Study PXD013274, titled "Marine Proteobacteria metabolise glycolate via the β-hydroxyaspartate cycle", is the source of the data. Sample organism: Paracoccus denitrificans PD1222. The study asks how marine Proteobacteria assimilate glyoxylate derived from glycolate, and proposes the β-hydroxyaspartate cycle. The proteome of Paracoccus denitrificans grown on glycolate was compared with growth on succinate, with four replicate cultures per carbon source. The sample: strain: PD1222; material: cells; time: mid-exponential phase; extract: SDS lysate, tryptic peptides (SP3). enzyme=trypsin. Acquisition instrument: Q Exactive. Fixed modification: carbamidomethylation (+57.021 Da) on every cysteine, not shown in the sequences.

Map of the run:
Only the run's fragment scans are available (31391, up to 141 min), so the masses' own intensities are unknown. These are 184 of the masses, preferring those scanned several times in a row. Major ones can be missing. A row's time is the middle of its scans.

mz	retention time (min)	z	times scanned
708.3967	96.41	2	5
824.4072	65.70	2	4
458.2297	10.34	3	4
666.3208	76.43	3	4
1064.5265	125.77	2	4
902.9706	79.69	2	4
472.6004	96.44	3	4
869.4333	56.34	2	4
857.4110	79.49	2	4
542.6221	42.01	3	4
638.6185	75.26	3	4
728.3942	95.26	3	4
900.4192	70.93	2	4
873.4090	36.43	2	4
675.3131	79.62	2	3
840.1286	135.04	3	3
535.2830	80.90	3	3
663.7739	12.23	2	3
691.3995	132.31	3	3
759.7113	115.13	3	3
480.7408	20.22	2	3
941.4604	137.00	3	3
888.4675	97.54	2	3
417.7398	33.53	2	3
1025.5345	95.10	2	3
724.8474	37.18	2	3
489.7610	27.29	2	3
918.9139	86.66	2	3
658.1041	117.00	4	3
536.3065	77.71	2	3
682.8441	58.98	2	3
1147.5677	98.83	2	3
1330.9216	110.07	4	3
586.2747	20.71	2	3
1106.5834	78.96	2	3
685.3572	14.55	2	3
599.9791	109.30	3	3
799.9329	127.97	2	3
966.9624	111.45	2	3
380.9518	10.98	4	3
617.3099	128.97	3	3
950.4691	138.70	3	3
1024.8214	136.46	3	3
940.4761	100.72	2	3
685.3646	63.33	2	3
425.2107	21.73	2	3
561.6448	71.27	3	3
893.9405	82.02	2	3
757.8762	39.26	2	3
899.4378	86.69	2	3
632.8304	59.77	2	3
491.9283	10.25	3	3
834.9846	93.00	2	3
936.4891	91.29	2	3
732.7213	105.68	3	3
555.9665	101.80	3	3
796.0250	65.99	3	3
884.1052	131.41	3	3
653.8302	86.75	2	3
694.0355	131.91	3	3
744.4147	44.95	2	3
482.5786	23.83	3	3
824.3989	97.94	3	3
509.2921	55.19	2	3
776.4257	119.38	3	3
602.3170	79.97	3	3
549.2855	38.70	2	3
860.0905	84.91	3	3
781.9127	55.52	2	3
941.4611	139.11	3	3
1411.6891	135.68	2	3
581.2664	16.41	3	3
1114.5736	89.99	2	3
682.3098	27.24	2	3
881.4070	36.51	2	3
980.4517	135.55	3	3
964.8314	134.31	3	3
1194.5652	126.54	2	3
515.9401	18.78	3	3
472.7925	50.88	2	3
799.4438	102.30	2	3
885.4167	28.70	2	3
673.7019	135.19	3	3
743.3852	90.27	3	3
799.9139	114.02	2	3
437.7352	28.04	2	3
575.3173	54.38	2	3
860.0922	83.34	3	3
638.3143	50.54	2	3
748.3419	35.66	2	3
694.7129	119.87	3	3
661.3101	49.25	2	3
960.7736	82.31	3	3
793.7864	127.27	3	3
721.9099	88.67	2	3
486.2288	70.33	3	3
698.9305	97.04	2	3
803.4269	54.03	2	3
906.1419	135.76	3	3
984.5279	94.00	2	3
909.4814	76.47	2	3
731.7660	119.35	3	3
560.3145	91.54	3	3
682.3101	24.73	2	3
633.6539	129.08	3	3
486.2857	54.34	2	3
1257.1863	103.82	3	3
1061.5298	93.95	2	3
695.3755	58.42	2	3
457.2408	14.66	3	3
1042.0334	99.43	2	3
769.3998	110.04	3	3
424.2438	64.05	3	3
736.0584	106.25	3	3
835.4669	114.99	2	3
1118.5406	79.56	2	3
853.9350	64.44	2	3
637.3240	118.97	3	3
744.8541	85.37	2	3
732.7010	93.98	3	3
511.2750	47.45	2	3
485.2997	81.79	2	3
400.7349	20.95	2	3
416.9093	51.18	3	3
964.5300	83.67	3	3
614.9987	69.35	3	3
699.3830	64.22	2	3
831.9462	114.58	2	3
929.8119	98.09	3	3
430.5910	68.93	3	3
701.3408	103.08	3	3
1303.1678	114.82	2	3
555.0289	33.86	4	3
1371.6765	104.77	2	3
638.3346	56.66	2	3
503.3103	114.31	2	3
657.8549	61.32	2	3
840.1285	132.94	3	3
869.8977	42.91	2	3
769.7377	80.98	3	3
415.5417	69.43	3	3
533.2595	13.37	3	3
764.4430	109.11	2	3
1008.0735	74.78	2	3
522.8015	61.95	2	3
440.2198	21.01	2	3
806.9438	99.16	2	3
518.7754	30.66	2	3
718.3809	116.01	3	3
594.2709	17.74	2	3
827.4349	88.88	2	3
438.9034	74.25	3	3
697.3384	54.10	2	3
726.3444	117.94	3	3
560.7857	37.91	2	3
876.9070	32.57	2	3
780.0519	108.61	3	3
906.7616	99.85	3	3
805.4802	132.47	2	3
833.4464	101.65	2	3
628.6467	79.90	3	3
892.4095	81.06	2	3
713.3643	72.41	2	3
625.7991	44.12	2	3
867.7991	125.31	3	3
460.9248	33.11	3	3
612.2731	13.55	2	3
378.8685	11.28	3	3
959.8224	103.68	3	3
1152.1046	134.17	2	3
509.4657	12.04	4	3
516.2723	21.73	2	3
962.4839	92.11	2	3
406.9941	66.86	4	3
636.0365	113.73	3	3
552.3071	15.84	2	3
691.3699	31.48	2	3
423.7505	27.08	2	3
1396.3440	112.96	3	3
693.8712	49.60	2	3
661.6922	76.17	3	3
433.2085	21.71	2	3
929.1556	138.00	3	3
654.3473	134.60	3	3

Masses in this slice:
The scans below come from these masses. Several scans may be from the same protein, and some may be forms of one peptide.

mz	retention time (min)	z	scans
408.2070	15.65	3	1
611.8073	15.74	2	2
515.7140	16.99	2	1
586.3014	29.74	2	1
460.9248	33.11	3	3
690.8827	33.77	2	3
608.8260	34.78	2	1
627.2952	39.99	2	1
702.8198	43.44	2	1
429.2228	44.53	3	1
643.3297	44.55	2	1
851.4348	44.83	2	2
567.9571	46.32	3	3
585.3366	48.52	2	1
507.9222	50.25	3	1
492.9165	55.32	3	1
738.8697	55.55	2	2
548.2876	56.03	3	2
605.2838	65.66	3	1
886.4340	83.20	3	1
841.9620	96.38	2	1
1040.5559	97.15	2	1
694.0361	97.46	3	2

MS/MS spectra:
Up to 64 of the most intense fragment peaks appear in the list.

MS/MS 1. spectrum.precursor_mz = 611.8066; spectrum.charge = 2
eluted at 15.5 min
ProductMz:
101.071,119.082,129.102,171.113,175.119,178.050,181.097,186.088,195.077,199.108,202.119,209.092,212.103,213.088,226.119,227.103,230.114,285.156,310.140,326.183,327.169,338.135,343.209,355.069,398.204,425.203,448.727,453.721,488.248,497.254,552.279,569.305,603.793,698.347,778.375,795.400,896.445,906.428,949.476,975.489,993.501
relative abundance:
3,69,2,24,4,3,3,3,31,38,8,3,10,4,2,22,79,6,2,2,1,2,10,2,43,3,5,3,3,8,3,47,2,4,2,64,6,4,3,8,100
Peak annotations: 175.119 -> y1 +R | 343.209 -> y3 +PA | 569.305 -> y5 +PE | 285.156 -> y5++ | 698.347 -> y6 +E | 795.400 -> y7 +P | 398.204 -> y7++ | 896.445 -> y8 +T | 448.727 -> y8++ | 993.501 -> y9 +P | 497.254 -> y9++ | 230.114 -> b2 +TQ | 327.169 -> b3 +P | 326.183 -> y3-NH3 | 552.279 -> y5-NH3 | 778.375 -> y7-NH3 | 975.489 -> y9-H2O | 488.248 -> y9-H2O++ | 212.103 -> b2-H2O | 213.088 -> b2-NH3 | 310.140 -> b3-NH3 | 202.119 -> a2 | 171.113 -> int(PT-CO) | 181.097 -> int(PT-H2O) | 199.108 -> int(PT) | 209.092 -> int(PE-H2O) | 226.119 -> int(QP) | 227.103 -> int(PE) | 425.203 -> int(PTPE) | 101.071 -> imm Q
Possible peptides:
#1 TQPTPEPEPAR - almost certain, 99%
Protein: Polymer-forming cytoskeletal protein (Pden_4474, A1BAJ4)

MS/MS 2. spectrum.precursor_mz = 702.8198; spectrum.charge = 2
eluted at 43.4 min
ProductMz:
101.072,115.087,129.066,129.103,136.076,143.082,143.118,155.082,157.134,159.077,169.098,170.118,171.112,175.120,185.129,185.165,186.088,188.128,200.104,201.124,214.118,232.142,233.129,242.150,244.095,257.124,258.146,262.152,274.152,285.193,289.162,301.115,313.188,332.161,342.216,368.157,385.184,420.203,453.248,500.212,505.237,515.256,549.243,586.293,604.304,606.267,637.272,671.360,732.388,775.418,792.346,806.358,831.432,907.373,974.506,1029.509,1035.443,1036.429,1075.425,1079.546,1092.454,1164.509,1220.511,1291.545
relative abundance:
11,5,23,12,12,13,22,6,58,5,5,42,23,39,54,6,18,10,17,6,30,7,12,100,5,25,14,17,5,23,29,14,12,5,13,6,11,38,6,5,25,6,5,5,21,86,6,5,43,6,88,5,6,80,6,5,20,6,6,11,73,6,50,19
Peak annotations: 175.120 -> y1 +R | 232.142 -> y2 +G | 289.162 -> y3 +G | 420.203 -> y4 +M | 549.243 -> y5 +E | 606.267 -> y6 +G | 792.346 -> y7 +W | 907.373 -> y8 +D | 1092.454 -> y10 +GQ | 1220.511 -> y12 +GA | 1291.545 -> y13 +A | 185.129 -> b2 +IA | 242.150 -> b3 +G | 313.188 -> b4 +A | 1075.425 -> y10-NH3 | 637.272 -> y13-H2O++ | 157.134 -> a2 | 285.193 -> a4 | 129.066 -> int(AG) | 186.088 -> int(GQ) | 200.104 -> int(AGA) | 244.095 -> int(QD) | 257.124 -> int(AGQ) | 301.115 -> int(GQD) | 101.072 -> imm Q
Possible peptides:
#1 IAGAGQDWGEMGGR - almost certain, 99%
Protein: 5-deoxyglucuronate isomerase (Pden_1672, A1B2M5)

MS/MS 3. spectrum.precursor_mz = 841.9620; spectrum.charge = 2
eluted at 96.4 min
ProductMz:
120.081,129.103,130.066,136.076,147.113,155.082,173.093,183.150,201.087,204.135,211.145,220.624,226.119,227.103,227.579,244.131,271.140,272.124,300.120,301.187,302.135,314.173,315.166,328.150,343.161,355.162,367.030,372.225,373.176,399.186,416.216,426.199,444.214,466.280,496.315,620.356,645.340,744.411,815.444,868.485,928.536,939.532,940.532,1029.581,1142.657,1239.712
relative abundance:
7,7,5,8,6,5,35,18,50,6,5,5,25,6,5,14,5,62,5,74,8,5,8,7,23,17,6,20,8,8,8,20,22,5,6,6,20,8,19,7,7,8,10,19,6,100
Peak annotations: 147.113 -> y1 +K | 204.135 -> y2 +G | 301.187 -> y3 +P | 372.225 -> y4 +A | 645.340 -> y6 +CL | 744.411 -> y7 +V | 815.444 -> y8 +A | 928.536 -> y9 +L | 1029.581 -> y10 +T | 1142.657 -> y11 +L | 1239.712 -> y12 +P | 620.356 -> y12++ | 201.087 -> b2 +AE | 272.124 -> b3 +A | 343.161 -> b4 +A | 444.214 -> b5 +T | 868.485 -> b9 | 129.103 -> y1-H2O | 426.199 -> b5-H2O | 173.093 -> a2 | 244.131 -> a3 | 315.166 -> a4 | 416.216 -> a5 | 155.082 -> int(PG) | 183.150 -> int(PL-CO) | 211.145 -> int(PL) | 226.119 -> int(APG) | 496.315 -> int(PLTLA)
Possible peptides:
#1 AEAATPLTLAVCLAPGK - almost certain, 99%
Protein: 5-deoxyglucuronate isomerase (Pden_1672, A1B2M5)

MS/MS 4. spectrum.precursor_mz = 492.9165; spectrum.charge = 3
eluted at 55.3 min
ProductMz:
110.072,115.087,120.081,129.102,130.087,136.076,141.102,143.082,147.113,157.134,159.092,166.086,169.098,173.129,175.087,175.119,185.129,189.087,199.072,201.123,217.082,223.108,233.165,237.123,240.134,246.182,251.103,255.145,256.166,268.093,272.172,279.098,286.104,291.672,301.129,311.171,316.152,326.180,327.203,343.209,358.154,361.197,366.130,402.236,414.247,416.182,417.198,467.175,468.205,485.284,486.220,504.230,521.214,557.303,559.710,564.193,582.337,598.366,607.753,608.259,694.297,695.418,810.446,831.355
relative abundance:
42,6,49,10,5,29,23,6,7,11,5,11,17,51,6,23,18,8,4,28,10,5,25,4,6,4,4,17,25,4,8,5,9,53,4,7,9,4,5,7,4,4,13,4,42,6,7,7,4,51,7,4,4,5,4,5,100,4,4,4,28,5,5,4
Peak annotations: 175.119 -> y1 +R | 272.172 -> y2 +P | 343.209 -> y3 +A | 414.247 -> y4 +A | 485.284 -> y5 +A | 582.337 -> y6 +P | 291.672 -> y6++ | 695.418 -> y7 +I | 810.446 -> y8 +D | 201.123 -> b2 +SL | 316.152 -> b3 +D | 417.198 -> b4 +T | 504.230 -> b5 +S | 255.145 -> y2-NH3 | 326.180 -> y3-NH3 | 486.220 -> b5-H2O | 173.129 -> a2 | 115.087 -> int(AA-CO) | 141.102 -> int(PA-CO) | 143.082 -> int(AA) | 169.098 -> int(PA) | 189.087 -> int(TS) | 199.072 -> int(DT-H2O) | 217.082 -> int(DT) | 223.108 -> int(SY-CO) | 240.134 -> int(PAA) | 251.103 -> int(SY) | 279.098 -> int(YD) | 311.171 -> int(PAAA) | 366.130 -> int(SYD) | 467.175 -> int(DTSY) | 136.076 -> imm Y
Possible peptides:
#1 SLDTSYDIPAAAPR - almost certain, 99%
Protein: Polymer-forming cytoskeletal protein (Pden_4474, A1BAJ4)

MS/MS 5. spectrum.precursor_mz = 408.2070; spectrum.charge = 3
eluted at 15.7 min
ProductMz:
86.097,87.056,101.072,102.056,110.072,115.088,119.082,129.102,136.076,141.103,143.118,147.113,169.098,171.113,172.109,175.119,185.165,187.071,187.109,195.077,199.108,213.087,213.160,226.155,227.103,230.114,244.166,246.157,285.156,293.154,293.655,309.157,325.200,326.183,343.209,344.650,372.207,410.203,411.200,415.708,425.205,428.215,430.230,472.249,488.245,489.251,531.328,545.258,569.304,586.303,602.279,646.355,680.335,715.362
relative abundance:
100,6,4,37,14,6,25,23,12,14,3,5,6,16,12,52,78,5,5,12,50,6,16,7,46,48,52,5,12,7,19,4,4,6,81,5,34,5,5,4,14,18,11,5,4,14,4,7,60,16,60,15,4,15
The same neutral mass as scan 1, in a different charge state and at about the same time. The peaks in common include that scan's b2, y1, y3, y5 and y5++.
Peak annotations: 175.119 -> y1 +R | 246.157 -> y2 +A | 343.209 -> y3 +P | 172.109 -> y3++ | 472.249 -> y4 +E | 569.304 -> y5 +P | 285.156 -> y5++ | 230.114 -> b2 +TQ | 428.215 -> b4 +PT | 325.200 -> y3-H2O | 326.183 -> y3-NH3 | 680.335 -> y6-H2O | 488.245 -> y9-H2O++ | 213.087 -> b2-NH3 | 309.157 -> b3-H2O | 410.203 -> b4-H2O | 425.205 -> int(PTPE) | 101.072 -> imm Q | 102.056 -> imm E
Possible peptides:
#1 TQPTPEPEPAR - almost certain, 99%
Protein: Polymer-forming cytoskeletal protein (Pden_4474, A1BAJ4)

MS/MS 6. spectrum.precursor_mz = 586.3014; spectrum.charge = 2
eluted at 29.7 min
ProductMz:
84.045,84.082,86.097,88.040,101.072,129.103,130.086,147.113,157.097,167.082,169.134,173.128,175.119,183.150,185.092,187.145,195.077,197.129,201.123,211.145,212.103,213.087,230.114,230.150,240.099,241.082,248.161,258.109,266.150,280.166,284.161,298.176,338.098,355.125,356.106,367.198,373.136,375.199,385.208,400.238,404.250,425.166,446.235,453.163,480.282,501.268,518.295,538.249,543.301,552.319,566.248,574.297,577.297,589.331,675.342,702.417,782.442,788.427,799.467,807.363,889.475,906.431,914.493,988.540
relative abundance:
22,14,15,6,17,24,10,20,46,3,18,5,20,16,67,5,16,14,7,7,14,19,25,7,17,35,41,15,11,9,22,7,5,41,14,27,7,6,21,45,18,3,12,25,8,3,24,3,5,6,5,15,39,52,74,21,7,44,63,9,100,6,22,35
Peak annotations: 147.113 -> y1 +K | 248.161 -> y2 +T | 404.250 -> y4 +GV | 518.295 -> y5 +N | 589.331 -> y6 +A | 702.417 -> y7 +L | 799.467 -> y8 +P | 400.238 -> y8++ | 914.493 -> y9 +D | 258.109 -> b2 +QE | 373.136 -> b3 +D | 129.103 -> y1-H2O | 130.086 -> y1-NH3 | 230.150 -> y2-H2O | 501.268 -> y5-NH3 | 782.442 -> y8-NH3 | 240.099 -> b2-H2O | 241.082 -> b2-NH3 | 355.125 -> b3-H2O | 356.106 -> b3-NH3 | 453.163 -> b4-NH3 | 566.248 -> b5-NH3 | 807.363 -> b8-H2O | 906.431 -> b9-H2O | 101.072 -> a1 | 230.114 -> a2 | 577.297 -> p-H2O++ | 157.097 -> int(GV) | 173.128 -> int(VT-CO) | 183.150 -> int(PL-CO) | 201.123 -> int(VT) | 211.145 -> int(PL) | 213.087 -> int(DP) | 552.319 -> int(PLANGV) | 84.045 -> imm E-H2O | 84.082 -> imm K-NH3 | 86.097 -> imm L/I | 88.040 -> imm D
Possible peptides:
#1 QEDPLANGVTK - almost certain, 99%
Protein: Polymer-forming cytoskeletal protein (Pden_4474, A1BAJ4)
Probable second peptide in the scan: SPVTITQAAER, charge 2, m/z 586.82; its peaks: 175.119 -> y1 | 185.092 -> b2 | 284.161 -> b3 | 375.199 -> y3 | 385.208 -> b4 | 446.235 -> y4 | 574.297 -> y5 | 675.342 -> y6 | 788.427 -> y7 | 889.475 -> y8 | 988.540 -> y9

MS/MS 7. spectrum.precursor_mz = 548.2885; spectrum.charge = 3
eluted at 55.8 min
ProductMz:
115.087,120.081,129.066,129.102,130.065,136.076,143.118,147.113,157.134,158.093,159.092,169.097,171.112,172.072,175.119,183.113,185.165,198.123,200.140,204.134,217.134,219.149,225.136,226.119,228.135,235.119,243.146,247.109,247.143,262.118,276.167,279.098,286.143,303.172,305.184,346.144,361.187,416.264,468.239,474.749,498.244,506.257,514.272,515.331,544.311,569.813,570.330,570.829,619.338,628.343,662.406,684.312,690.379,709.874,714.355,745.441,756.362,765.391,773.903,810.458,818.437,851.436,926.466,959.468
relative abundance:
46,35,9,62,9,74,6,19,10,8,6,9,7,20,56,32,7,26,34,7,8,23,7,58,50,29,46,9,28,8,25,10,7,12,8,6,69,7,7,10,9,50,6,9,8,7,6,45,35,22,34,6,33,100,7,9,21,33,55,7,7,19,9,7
Peak annotations: 175.119 -> y1 +R | 276.167 -> y2 +T | 506.257 -> y4 +TE | 619.338 -> y5 +L | 690.379 -> y6 +A | 818.437 -> y7 +Q | 228.135 -> b2 +QV | 158.093 -> y1-NH3 | 468.239 -> b8-H2O++ | 200.140 -> a2 | 136.076 -> imm Y
Possible peptides:
#1 QVPHTVYQALTETR - almost certain, 99%
Protein: AMP-dependent synthetase and ligase (Pden_2005, A1B3K3)

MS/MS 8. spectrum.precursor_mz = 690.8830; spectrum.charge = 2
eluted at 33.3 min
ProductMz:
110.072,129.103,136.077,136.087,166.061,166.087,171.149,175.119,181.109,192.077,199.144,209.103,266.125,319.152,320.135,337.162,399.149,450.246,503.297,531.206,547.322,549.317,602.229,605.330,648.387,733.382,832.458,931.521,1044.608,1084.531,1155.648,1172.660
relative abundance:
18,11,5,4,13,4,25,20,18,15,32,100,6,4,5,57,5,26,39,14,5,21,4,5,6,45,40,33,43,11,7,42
Peak annotations: 175.119 -> y1 +R | 547.322 -> y5 | 733.382 -> y7 +GE | 832.458 -> y8 +V | 931.521 -> y9 +V | 1044.608 -> y10 +L | 1172.660 -> y11 +Q | 209.103 -> b2 +AH | 337.162 -> b3 +Q | 450.246 -> b4 +L | 549.317 -> b5 +V | 648.387 -> b6 +V | 1155.648 -> y11-NH3 | 319.152 -> b3-H2O | 320.135 -> b3-NH3 | 181.109 -> a2 | 171.149 -> int(VV-CO) | 199.144 -> int(VV) | 266.125 -> int(HQ) | 110.072 -> imm H
Possible peptides:
#1 AHQLVVGESATIR - almost certain, 99%
Protein: Polymer-forming cytoskeletal protein (Pden_4474, A1BAJ4)

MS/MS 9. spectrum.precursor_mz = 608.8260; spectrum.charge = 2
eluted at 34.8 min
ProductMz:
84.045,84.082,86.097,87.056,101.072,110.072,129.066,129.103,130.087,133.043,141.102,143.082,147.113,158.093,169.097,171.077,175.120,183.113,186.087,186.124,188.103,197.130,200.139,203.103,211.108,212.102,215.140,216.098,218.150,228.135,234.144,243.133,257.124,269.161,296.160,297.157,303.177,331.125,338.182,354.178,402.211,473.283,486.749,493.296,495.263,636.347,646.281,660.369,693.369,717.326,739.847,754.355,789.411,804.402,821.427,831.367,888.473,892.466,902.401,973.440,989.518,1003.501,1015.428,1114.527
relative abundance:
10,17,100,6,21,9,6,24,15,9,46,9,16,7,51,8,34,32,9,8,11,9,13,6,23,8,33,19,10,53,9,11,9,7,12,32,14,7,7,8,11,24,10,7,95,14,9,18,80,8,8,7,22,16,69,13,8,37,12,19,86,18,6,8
Peak annotations: 175.120 -> y1 +R | 303.177 -> y2 +Q | 473.283 -> y4 +GI | 636.347 -> y5 +Y | 693.369 -> y6 +G | 821.427 -> y7 +Q | 892.466 -> y8 +A | 989.518 -> y9 +P | 495.263 -> y9++ | 228.135 -> b2 +LN | 158.093 -> y1-NH3 | 804.402 -> y7-NH3 | 486.749 -> y9-NH3++ | 211.108 -> b2-NH3 | 200.139 -> a2 | 141.102 -> int(PA-CO) | 169.097 -> int(PA) | 186.087 -> int(QG) | 212.102 -> int(NP) | 257.124 -> int(AQG) | 297.157 -> int(PAQ) | 354.178 -> int(PAQG) | 84.045 -> imm Q-NH3 | 86.097 -> imm L/I | 87.056 -> imm N | 101.072 -> imm Q
Possible peptides:
#1 LNPAQGYGIQR - almost certain, 99%
Protein: 5-deoxyglucuronate isomerase (Pden_1672, A1B2M5)
Probable second peptide in the scan: NTDVEGSDIIR, charge 2, m/z 609.80; its peaks: 216.098 -> b2 | 331.125 -> b3 | 660.369 -> y6 | 789.411 -> y7 | 888.473 -> y8 | 1003.501 -> y9

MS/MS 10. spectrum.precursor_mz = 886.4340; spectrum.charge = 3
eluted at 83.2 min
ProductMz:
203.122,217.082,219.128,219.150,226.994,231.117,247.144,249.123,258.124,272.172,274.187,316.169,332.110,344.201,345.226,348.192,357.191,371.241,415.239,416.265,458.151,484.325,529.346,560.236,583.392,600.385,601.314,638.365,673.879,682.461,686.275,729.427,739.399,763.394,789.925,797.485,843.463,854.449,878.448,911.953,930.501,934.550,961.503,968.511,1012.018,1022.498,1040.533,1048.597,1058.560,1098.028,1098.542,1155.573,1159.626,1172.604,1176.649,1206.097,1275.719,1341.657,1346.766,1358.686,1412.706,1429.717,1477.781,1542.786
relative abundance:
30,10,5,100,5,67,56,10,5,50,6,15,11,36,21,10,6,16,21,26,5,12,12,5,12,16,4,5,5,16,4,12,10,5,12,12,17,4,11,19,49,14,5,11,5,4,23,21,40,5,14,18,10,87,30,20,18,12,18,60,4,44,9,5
Peak annotations: 272.172 -> y2 +PR | 371.241 -> y3 +V | 484.325 -> y4 +L | 583.392 -> y5 +V | 682.461 -> y6 +V | 797.485 -> y7 +D | 934.550 -> y8 +H | 1048.597 -> y9 +N | 1176.649 -> y10 +Q | 1275.719 -> y11 +V | 638.365 -> y11++ | 1346.766 -> y12 +A | 673.879 -> y12++ | 1477.781 -> y13 +M | 739.399 -> y13++ | 789.925 -> y14++ +T | 854.449 -> y15++ +E | 911.953 -> y16++ +D | 968.511 -> y17++ +L | 1012.018 -> y18++ +S | 1040.533 -> y19++ +G | 1098.028 -> y20++ +D | 1155.573 -> y21++ +D | 1206.097 -> y22++ +T | 247.144 -> b2 +VF | 348.192 -> b3 +T | 1159.626 -> y10-NH3 | 560.236 -> b5-H2O | 219.150 -> a2 | 217.082 -> int(TD) | 249.123 -> int(FT) | 332.110 -> int(TDD)
Possible peptides:
#1 VFTDDGSLDETMAVQNHDVVLVPR - almost certain, 99%
Protein: 5-deoxyglucuronate isomerase (Pden_1672, A1B2M5)
Probable second peptide in the scan: VMIAWNQSNEALAAVR, charge 2, m/z 886.96; its peaks: 231.117 -> b2 | 274.187 -> y2 | 344.201 -> b3 | 345.226 -> y3 | 415.239 -> b4 | 416.265 -> y4 | 529.346 -> y5 | 600.385 -> y6 | 601.314 -> b5 | 729.427 -> y7 | 843.463 -> y8 | 930.501 -> y9 | 1058.560 -> y10 | 1172.604 -> y11 | 1358.686 -> y12 | 1429.717 -> y13

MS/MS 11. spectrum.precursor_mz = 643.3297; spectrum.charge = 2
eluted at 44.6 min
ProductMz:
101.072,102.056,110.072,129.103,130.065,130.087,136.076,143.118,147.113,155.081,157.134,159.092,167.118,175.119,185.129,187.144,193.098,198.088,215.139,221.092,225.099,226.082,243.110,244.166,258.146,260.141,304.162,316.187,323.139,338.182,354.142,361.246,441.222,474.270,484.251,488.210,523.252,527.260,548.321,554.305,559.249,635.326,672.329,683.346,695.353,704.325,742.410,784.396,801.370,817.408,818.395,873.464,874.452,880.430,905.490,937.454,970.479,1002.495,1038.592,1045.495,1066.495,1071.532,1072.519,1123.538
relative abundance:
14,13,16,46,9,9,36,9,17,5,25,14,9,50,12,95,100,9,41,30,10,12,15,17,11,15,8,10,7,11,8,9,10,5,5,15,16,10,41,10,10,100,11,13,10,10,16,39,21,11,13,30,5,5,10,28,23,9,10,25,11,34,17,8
Peak annotations: 175.119 -> y1 +R | 304.162 -> y2 +E | 441.222 -> y3 +H | 554.305 -> y4 +L | 683.346 -> y5 +E | 784.396 -> y6 +T | 970.479 -> y7 +W | 1071.532 -> y8 +T | 215.139 -> b2 +TL | 316.187 -> b3 +T | 527.260 -> y8-H2O++ | 187.144 -> a2 | 102.056 -> imm E | 110.072 -> imm H | 159.092 -> imm W
Possible peptides:
#1 TLTWTELHER - almost certain, 99%
Protein: AMP-dependent synthetase and ligase (Pden_2005, A1B3K3)

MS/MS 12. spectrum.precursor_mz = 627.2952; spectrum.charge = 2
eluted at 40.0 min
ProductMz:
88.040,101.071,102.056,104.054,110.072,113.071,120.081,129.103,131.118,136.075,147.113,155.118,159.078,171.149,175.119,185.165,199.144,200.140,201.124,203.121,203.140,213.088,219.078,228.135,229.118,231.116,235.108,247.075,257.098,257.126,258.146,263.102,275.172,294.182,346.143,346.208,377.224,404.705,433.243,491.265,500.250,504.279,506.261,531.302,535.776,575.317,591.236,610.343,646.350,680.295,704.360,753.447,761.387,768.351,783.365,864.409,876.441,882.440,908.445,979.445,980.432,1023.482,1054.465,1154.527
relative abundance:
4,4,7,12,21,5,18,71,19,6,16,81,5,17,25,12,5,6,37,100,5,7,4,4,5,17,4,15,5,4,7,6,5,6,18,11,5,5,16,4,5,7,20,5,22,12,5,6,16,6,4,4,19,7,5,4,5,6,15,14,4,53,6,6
Peak annotations: 147.113 -> y1 +K | 275.172 -> y2 +Q | 346.208 -> y3 +A | 433.243 -> y4 +S | 504.279 -> y5 +A | 575.317 -> y6 +A | 646.350 -> y7 +A | 761.387 -> y8 +D | 908.445 -> y9 +F | 1023.482 -> y10 +D | 1154.527 -> y11 +M | 231.116 -> b2 +VM | 346.143 -> b3 +D | 129.103 -> y1-H2O | 258.146 -> y2-NH3 | 203.121 -> a2 | 88.040 -> imm D | 101.071 -> imm Q | 104.054 -> imm M | 120.081 -> imm F
Possible peptides:
#1 VMDFDAAASAQK - almost certain, 99%
Protein: AMP-dependent synthetase and ligase (Pden_2005, A1B3K3)

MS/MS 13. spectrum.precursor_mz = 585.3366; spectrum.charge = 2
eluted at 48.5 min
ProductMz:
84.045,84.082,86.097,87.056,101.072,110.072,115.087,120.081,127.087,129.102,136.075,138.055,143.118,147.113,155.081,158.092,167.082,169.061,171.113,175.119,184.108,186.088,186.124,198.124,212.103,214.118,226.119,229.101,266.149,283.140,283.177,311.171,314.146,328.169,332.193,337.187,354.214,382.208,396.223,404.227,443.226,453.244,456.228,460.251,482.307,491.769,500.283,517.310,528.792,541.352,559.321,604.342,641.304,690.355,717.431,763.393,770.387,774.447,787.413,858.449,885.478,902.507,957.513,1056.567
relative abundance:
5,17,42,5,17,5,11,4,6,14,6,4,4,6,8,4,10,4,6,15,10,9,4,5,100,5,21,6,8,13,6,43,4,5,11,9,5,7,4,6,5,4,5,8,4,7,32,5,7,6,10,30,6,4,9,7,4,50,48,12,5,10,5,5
Peak annotations: 175.119 -> y1 +R | 404.227 -> y3 +TQ | 517.310 -> y4 +L | 604.342 -> y5 +S | 717.431 -> y6 +I | 774.447 -> y7 +G | 902.507 -> y8 +Q | 500.283 -> y9++ +P | 528.792 -> y10++ +G | 171.113 -> b2 +IG | 396.223 -> b4 +PQ | 453.244 -> b5 +G | 158.092 -> y1-NH3 | 885.478 -> y8-NH3 | 491.769 -> y9-NH3++ | 143.118 -> a2 | 283.140 -> int(GPQ) | 84.045 -> imm Q-NH3 | 86.097 -> imm L/I | 101.072 -> imm Q
Possible peptides:
#1 IGPQGISLTQR - almost certain, 99%
Protein: 5-deoxyglucuronate isomerase (Pden_1672, A1B2M5)

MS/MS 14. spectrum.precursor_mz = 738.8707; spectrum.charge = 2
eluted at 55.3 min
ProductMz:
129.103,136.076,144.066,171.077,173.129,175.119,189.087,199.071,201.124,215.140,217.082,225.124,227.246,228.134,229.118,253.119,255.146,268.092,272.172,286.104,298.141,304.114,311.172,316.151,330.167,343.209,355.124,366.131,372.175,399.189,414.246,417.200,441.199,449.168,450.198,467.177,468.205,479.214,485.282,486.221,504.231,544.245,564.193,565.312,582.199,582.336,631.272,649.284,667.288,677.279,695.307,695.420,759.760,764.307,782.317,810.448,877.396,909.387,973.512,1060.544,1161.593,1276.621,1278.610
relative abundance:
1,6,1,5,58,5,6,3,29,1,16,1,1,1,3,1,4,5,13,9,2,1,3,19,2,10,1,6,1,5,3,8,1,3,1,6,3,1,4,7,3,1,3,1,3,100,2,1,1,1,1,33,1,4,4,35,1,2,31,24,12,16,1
The same neutral mass as scan 4, in a different charge state and at about the same time. The peaks in common include scan 4's y1, y2, y3, y4, y5, y6, y7 and y8.
Peak annotations: 175.119 -> y1 +R | 272.172 -> y2 +P | 343.209 -> y3 +A | 414.246 -> y4 +A | 485.282 -> y5 +A | 582.336 -> y6 +P | 695.420 -> y7 +I | 810.448 -> y8 +D | 973.512 -> y9 +Y | 1060.544 -> y10 +S | 1161.593 -> y11 +T | 1276.621 -> y12 +D | 201.124 -> b2 +SL | 316.151 -> b3 +D | 417.200 -> b4 +T | 504.231 -> b5 +S | 667.288 -> b6 +Y | 782.317 -> b7 +D | 255.146 -> y2-NH3 | 565.312 -> y6-NH3 | 298.141 -> b3-H2O | 399.189 -> b4-H2O | 486.221 -> b5-H2O | 649.284 -> b6-H2O | 764.307 -> b7-H2O | 877.396 -> b8-H2O | 173.129 -> a2 | 171.077 -> int(TS-H2O) | 189.087 -> int(TS) | 199.071 -> int(DT-H2O) | 217.082 -> int(DT) | 229.118 -> int(LD) | 286.104 -> int(DTS-H2O) | 304.114 -> int(DTS) | 311.172 -> int(PAAA) | 330.167 -> int(LDT) | 366.131 -> int(SYD) | 467.177 -> int(DTSY) | 479.214 -> int(SYDI) | 136.076 -> imm Y
Possible peptides:
#1 SLDTSYDIPAAAPR - almost certain, 99%
Protein: Polymer-forming cytoskeletal protein (Pden_4474, A1BAJ4)

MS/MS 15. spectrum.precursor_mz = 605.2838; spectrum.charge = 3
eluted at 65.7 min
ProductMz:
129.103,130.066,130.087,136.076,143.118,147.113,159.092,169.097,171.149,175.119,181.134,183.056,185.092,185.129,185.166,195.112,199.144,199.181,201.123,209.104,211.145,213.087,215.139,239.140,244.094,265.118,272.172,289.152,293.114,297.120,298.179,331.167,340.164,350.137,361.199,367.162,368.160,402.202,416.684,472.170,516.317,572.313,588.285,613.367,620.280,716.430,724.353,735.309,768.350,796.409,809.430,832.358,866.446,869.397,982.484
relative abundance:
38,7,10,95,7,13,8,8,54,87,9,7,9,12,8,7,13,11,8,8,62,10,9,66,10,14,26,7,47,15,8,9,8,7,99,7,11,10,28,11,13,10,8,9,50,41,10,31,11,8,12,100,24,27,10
Peak annotations: 175.119 -> y1 +R | 361.199 -> y2 +W | 620.280 -> y5 +GSD | 735.309 -> y6 +D | 368.160 -> y6++ | 832.358 -> y7 +P | 416.684 -> y7++ | 869.397 -> b7 | 982.484 -> b8 +L | 185.092 -> int(PD-CO) | 195.112 -> int(PP) | 211.145 -> int(LP) | 213.087 -> int(PD) | 472.170 -> int(PDGSD) | 768.350 -> int(PPHCLY) | 136.076 -> imm Y | 159.092 -> imm W
Possible peptides:
#1 TPPHCLYLPDGSDWR - highly likely, 90%
Protein: 5-deoxyglucuronate isomerase (Pden_1672, A1B2M5)

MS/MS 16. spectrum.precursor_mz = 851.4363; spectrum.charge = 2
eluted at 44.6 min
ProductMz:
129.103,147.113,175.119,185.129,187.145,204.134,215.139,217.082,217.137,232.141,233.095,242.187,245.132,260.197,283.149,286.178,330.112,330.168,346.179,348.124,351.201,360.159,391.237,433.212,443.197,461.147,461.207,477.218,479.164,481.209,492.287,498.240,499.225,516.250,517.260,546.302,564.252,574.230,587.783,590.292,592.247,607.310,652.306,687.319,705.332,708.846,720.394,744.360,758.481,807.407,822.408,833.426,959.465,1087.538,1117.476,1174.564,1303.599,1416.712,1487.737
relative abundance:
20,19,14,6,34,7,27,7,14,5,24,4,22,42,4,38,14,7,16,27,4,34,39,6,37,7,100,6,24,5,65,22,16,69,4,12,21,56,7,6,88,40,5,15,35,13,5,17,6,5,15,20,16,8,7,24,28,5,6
Peak annotations: 175.119 -> y1 +R | 546.302 -> y5 | 822.408 -> y7 +FE | 959.465 -> y8 +H | 1087.538 -> y10 +GA | 1174.564 -> y11 +S | 587.783 -> y11++ | 1303.599 -> y12 +E | 652.306 -> y12++ | 1416.712 -> y13 +I | 708.846 -> y13++ | 1487.737 -> y14 +A | 744.360 -> y14++ | 215.139 -> b2 +TI | 286.178 -> b3 +A | 187.145 -> a2 | 330.168 -> int(IES)
Possible peptides:
#1 TIAIESGAHFEGSVQR - highly likely, 90%
Protein: Polymer-forming cytoskeletal protein (Pden_4474, A1BAJ4)

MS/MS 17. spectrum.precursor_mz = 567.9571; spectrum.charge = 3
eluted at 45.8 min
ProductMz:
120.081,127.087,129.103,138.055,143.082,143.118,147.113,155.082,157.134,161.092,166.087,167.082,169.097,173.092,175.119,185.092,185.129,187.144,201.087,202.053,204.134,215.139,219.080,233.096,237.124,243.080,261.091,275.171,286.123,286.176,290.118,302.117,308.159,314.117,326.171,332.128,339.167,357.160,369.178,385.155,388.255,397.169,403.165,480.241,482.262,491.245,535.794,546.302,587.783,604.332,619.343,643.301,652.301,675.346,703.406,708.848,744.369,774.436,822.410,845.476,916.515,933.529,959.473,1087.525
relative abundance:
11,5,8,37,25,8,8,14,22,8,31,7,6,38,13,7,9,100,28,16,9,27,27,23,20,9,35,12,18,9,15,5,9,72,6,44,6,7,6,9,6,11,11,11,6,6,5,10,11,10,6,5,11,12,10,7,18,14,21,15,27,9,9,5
The same neutral mass as scan 16, at another charge. Recurring here: that scan's y5, y7, y8, y10, y11++, y12++, y13++ and y14++.
Peak annotations: 175.119 -> y1 +R | 546.302 -> y5 | 675.346 -> y6 +E | 822.410 -> y7 +F | 959.473 -> y8 +H | 480.241 -> y8++ | 1087.525 -> y10 +GA | 587.783 -> y11++ +S | 652.301 -> y12++ +E | 708.848 -> y13++ +I | 744.369 -> y14++ +A | 215.139 -> b2 +TI | 286.176 -> b3 +A | 643.301 -> y12-H2O++ | 187.144 -> a2 | 120.081 -> imm F
Possible peptides:
#1 TIAIESGAHFEGSVQR - almost certain, 99%
Protein: Polymer-forming cytoskeletal protein (Pden_4474, A1BAJ4)
Probable second peptide in the scan: AM(ox)AAAVLGDATK, charge 2, m/z 567.79; its peaks: 147.113 -> y1 | 219.080 -> b2 | 290.118 -> b3 | 491.245 -> y5 | 604.332 -> y6 | 774.436 -> y8 | 845.476 -> y9 | 916.515 -> y10

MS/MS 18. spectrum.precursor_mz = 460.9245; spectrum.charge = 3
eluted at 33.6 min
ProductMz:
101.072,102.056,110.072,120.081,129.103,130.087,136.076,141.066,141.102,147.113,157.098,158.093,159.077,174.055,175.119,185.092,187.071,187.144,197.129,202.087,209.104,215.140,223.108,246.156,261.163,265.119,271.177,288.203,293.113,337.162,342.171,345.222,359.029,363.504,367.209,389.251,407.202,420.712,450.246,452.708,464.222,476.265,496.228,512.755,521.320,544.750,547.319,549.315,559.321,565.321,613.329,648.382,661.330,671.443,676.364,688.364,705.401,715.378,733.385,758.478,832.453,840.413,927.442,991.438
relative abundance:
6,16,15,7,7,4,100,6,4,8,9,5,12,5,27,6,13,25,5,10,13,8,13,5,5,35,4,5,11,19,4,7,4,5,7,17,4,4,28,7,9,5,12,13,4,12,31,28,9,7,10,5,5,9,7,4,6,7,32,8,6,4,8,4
Same neutral mass as scan 8, at another charge and at about the same time. Recurring here: that scan's b3, b4, b5, b6, y1, y5, y7 and y8.
Peak annotations: 175.119 -> y1 +R | 288.203 -> y2 +I | 389.251 -> y3 +T | 547.319 -> y5 +SA | 676.364 -> y6 +E | 733.385 -> y7 +G | 832.453 -> y8 +V | 209.104 -> b2 +AH | 337.162 -> b3 +Q | 450.246 -> b4 +L | 549.315 -> b5 +V | 648.382 -> b6 +V | 705.401 -> b7 +G | 158.093 -> y1-NH3 | 271.177 -> y2-NH3 | 715.378 -> y7-H2O | 521.320 -> a5 | 101.072 -> imm Q | 102.056 -> imm E | 110.072 -> imm H
Possible peptides:
#1 AHQLVVGESATIR - almost certain, 99%
Protein: Polymer-forming cytoskeletal protein (Pden_4474, A1BAJ4)

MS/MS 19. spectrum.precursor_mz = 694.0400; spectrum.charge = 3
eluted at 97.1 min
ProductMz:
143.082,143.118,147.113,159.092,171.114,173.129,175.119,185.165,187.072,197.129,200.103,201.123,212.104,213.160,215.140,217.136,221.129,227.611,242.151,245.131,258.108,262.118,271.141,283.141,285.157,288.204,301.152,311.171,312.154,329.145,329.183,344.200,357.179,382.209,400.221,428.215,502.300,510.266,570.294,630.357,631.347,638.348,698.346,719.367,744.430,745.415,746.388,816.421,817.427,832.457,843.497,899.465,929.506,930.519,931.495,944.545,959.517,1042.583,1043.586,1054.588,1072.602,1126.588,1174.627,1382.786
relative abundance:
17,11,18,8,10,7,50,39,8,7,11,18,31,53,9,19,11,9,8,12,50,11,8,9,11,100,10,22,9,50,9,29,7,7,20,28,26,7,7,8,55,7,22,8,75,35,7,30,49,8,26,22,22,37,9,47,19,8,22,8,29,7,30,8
Peak annotations: 175.119 -> y1 +R | 288.204 -> y2 +L | 502.300 -> y4 +VD | 631.347 -> y5 +E | 744.430 -> y6 +L | 843.497 -> y7 +V | 944.545 -> y8 +T | 1072.602 -> y9 +Q | 143.082 -> b2 +AA | 258.108 -> b3 +D | 329.145 -> b4 +A | 428.215 -> b5 +V | 698.346 -> b8 +AQA | 1054.588 -> y9-H2O | 301.152 -> a4 | 400.221 -> a5 | 143.118 -> int(AV-CO) | 171.114 -> int(AV) | 173.129 -> int(TV-CO) | 187.072 -> int(AD) | 200.103 -> int(AQ) | 201.123 -> int(TV) | 212.104 -> int(PN) | 242.151 -> int(AVA) | 271.141 -> int(AQA) | 283.141 -> int(APN) | 311.171 -> int(PNV) | 329.183 -> int(VQT) | 357.179 -> int(ADAV) | 382.209 -> int(APNV)
Possible peptides:
#1 AADAVAQAPNVQTVLEVDLR - almost certain, 99%
Protein: AMP-dependent synthetase and ligase (Pden_2005, A1B3K3)
Probable second peptide in the scan: IVMLLADEVNIR, charge 2, m/z 693.40; its peaks: 213.160 -> b2 | 344.200 -> b3 | 630.357 -> y5 | 816.421 -> y7 | 929.506 -> y8

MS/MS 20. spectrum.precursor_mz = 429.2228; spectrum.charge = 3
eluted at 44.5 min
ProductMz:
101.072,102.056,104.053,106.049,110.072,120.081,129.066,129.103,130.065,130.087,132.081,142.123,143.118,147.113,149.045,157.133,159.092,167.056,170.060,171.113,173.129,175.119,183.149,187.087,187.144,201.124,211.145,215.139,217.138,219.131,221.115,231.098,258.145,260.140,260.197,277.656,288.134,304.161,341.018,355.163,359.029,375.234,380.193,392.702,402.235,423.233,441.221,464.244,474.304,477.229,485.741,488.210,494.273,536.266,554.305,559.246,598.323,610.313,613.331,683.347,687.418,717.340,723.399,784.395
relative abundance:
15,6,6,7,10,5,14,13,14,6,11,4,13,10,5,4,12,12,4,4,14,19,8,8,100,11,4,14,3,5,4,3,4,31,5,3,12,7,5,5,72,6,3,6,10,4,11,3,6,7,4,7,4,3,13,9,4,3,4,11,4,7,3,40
The same neutral mass as scan 11, in a different charge state and at about the same time. Recurring here: scan 11's b2, y1, y2, y3, y4, y5 and y6.
Peak annotations: 175.119 -> y1 +R | 304.161 -> y2 +E | 441.221 -> y3 +H | 221.115 -> y3++ | 554.305 -> y4 +L | 277.656 -> y4++ | 683.347 -> y5 +E | 784.395 -> y6 +T | 392.702 -> y6++ | 485.741 -> y7++ +W | 536.266 -> y8++ +T | 215.139 -> b2 +TL | 477.229 -> y7-NH3++ | 187.144 -> a2 | 380.193 -> int(ELH) | 102.056 -> imm E | 110.072 -> imm H | 159.092 -> imm W
Possible peptides:
#1 TLTWTELHER - almost certain, 99%
Protein: AMP-dependent synthetase and ligase (Pden_2005, A1B3K3)

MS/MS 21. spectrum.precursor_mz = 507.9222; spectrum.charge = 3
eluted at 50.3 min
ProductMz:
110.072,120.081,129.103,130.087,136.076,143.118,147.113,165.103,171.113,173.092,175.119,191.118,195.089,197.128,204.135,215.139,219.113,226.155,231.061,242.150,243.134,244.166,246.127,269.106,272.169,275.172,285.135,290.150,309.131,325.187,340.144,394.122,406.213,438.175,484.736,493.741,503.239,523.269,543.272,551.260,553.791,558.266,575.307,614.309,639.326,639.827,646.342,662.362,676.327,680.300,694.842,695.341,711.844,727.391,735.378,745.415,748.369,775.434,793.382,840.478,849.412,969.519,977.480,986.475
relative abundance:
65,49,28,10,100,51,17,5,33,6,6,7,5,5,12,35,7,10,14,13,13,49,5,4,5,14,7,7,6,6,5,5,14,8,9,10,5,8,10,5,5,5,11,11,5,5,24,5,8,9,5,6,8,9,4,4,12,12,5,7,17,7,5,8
Peak annotations: 147.113 -> y1 +K | 244.166 -> y2 +P | 748.369 -> y8 | 849.412 -> y9 +T | 986.475 -> y10 +H | 493.741 -> y10++ | 676.327 -> y13++ +AFF | 711.844 -> y14++ +A | 171.113 -> b2 +VA | 242.150 -> b3 +A | 129.103 -> y1-H2O | 130.087 -> y1-NH3 | 226.155 -> y2-H2O | 484.736 -> y10-H2O++ | 558.266 -> y11-H2O++ | 143.118 -> a2 | 191.118 -> int(AF-CO) | 219.113 -> int(AF) | 285.135 -> int(FH) | 290.150 -> int(AAF) | 503.239 -> int(AFFH) | 110.072 -> imm H | 120.081 -> imm F
Possible peptides:
#1 VAAFFHTGGTTGMPK - almost certain, 99%
Protein: AMP-dependent synthetase and ligase (Pden_2005, A1B3K3)

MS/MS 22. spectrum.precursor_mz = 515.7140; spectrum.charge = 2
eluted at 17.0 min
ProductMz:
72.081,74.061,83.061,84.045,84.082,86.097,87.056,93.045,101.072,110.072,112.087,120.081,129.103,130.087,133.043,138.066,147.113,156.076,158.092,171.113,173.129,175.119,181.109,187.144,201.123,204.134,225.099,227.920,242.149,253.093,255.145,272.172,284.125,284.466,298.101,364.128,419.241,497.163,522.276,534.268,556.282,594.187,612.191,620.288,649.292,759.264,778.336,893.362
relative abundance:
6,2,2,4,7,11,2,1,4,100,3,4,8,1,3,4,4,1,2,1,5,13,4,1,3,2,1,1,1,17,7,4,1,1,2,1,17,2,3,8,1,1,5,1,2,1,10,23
Peak annotations: 175.119 -> y1 +R | 272.172 -> y2 +P | 419.241 -> y3 +F | 534.268 -> y4 +D | 649.292 -> y5 +D | 778.336 -> y6 +E | 893.362 -> y7 +D | 253.093 -> b2 +HD | 497.163 -> b4 +ED | 612.191 -> b5 +D | 759.264 -> b6 +F | 158.092 -> y1-NH3 | 255.145 -> y2-NH3 | 364.128 -> b3-H2O | 225.099 -> a2 | 84.045 -> imm E-H2O | 110.072 -> imm H | 112.087 -> imm R-NH3 | 120.081 -> imm F
Possible peptides:
#1 HDEDDFPR - almost certain, 99%
Protein: 5-deoxyglucuronate isomerase (Pden_1672, A1B2M5)

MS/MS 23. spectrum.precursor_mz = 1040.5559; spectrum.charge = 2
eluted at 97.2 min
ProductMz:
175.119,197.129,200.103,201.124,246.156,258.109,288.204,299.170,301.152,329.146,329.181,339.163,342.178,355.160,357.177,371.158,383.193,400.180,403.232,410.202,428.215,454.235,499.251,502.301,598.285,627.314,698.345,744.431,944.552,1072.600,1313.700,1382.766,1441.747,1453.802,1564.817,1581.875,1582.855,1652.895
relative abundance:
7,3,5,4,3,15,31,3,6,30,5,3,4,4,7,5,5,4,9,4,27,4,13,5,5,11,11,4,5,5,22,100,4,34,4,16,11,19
The same neutral mass as scan 19, at another charge and at about the same time. The peaks in common include that scan's b5, b8, y1, y2, y4, y6, y8 and y9.
Peak annotations: 175.119 -> y1 +R | 288.204 -> y2 +L | 403.232 -> y3 +D | 502.301 -> y4 +V | 744.431 -> y6 +LE | 944.552 -> y8 +TV | 1072.600 -> y9 +Q | 1382.766 -> y12 +PNV | 1453.802 -> y13 +A | 1581.875 -> y14 +Q | 1652.895 -> y15 +A | 258.109 -> b3 +AAD | 329.146 -> b4 +A | 428.215 -> b5 +V | 499.251 -> b6 +A | 627.314 -> b7 +Q | 698.345 -> b8 +A | 1564.817 -> y14-NH3 | 410.202 -> b5-H2O | 301.152 -> a4 | 200.103 -> int(AQ) | 201.124 -> int(TV) | 299.170 -> int(VAQ) | 329.181 -> int(VQT) | 342.178 -> int(NVQ) | 357.177 -> int(ADAV)
Possible peptides:
#1 AADAVAQAPNVQTVLEVDLR - almost certain, 99%
Protein: AMP-dependent synthetase and ligase (Pden_2005, A1B3K3)

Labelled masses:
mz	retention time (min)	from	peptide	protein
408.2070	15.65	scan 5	TQPTPEPEPAR	Polymer-forming cytoskeletal protein (A1BAJ4)
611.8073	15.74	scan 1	TQPTPEPEPAR	Polymer-forming cytoskeletal protein (A1BAJ4)
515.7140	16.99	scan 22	HDEDDFPR	5-deoxyglucuronate isomerase (A1B2M5)
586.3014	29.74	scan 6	QEDPLANGVTK	Polymer-forming cytoskeletal protein (A1BAJ4)
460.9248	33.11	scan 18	AHQLVVGESATIR	Polymer-forming cytoskeletal protein (A1BAJ4)
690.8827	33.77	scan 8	AHQLVVGESATIR	Polymer-forming cytoskeletal protein (A1BAJ4)
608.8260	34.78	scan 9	LNPAQGYGIQR	5-deoxyglucuronate isomerase (A1B2M5)
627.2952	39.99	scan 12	VMDFDAAASAQK	AMP-dependent synthetase and ligase (A1B3K3)
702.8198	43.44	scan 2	IAGAGQDWGEMGGR	5-deoxyglucuronate isomerase (A1B2M5)
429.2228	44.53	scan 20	TLTWTELHER	AMP-dependent synthetase and ligase (A1B3K3)
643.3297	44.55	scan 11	TLTWTELHER	AMP-dependent synthetase and ligase (A1B3K3)
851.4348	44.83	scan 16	TIAIESGAHFEGSVQR	Polymer-forming cytoskeletal protein (A1BAJ4)
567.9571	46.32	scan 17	TIAIESGAHFEGSVQR	Polymer-forming cytoskeletal protein (A1BAJ4)
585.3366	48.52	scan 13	IGPQGISLTQR	5-deoxyglucuronate isomerase (A1B2M5)
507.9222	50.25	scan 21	VAAFFHTGGTTGMPK	AMP-dependent synthetase and ligase (A1B3K3)
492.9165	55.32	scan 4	SLDTSYDIPAAAPR	Polymer-forming cytoskeletal protein (A1BAJ4)
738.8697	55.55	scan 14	SLDTSYDIPAAAPR	Polymer-forming cytoskeletal protein (A1BAJ4)
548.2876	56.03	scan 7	QVPHTVYQALTETR	AMP-dependent synthetase and ligase (A1B3K3)
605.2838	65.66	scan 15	TPPHCLYLPDGSDWR	5-deoxyglucuronate isomerase (A1B2M5)
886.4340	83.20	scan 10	VFTDDGSLDETMAVQNHDVVLVPR	5-deoxyglucuronate isomerase (A1B2M5)
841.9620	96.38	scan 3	AEAATPLTLAVCLAPGK	5-deoxyglucuronate isomerase (A1B2M5)
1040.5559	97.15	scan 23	AADAVAQAPNVQTVLEVDLR	AMP-dependent synthetase and ligase (A1B3K3)
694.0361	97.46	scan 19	AADAVAQAPNVQTVLEVDLR	AMP-dependent synthetase and ligase (A1B3K3)

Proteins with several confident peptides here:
- Scans 1, 4, 5, 6, 8, 14, 16, 17 and 18: 5 peptides of Polymer-forming cytoskeletal protein (Pden_4474, A1BAJ4). These scans cover residues 14-38, 74-86 and 125-151 of its 165 residues.
- Scans 2, 3, 9, 10, 13, 15 and 22: 7 peptides of 5-deoxyglucuronate isomerase (Pden_1672, A1B2M5). These scans cover residues 60-73, 80-111, 119-129, 172-179 and 191-225 of its 268 residues.
- Scans 7, 11, 12, 19, 20, 21 and 23: 5 peptides of AMP-dependent synthetase and ligase (Pden_2005, A1B3K3). These scans cover residues 23-36, 59-68, 149-168, 194-205 and 219-233 of its 629 residues.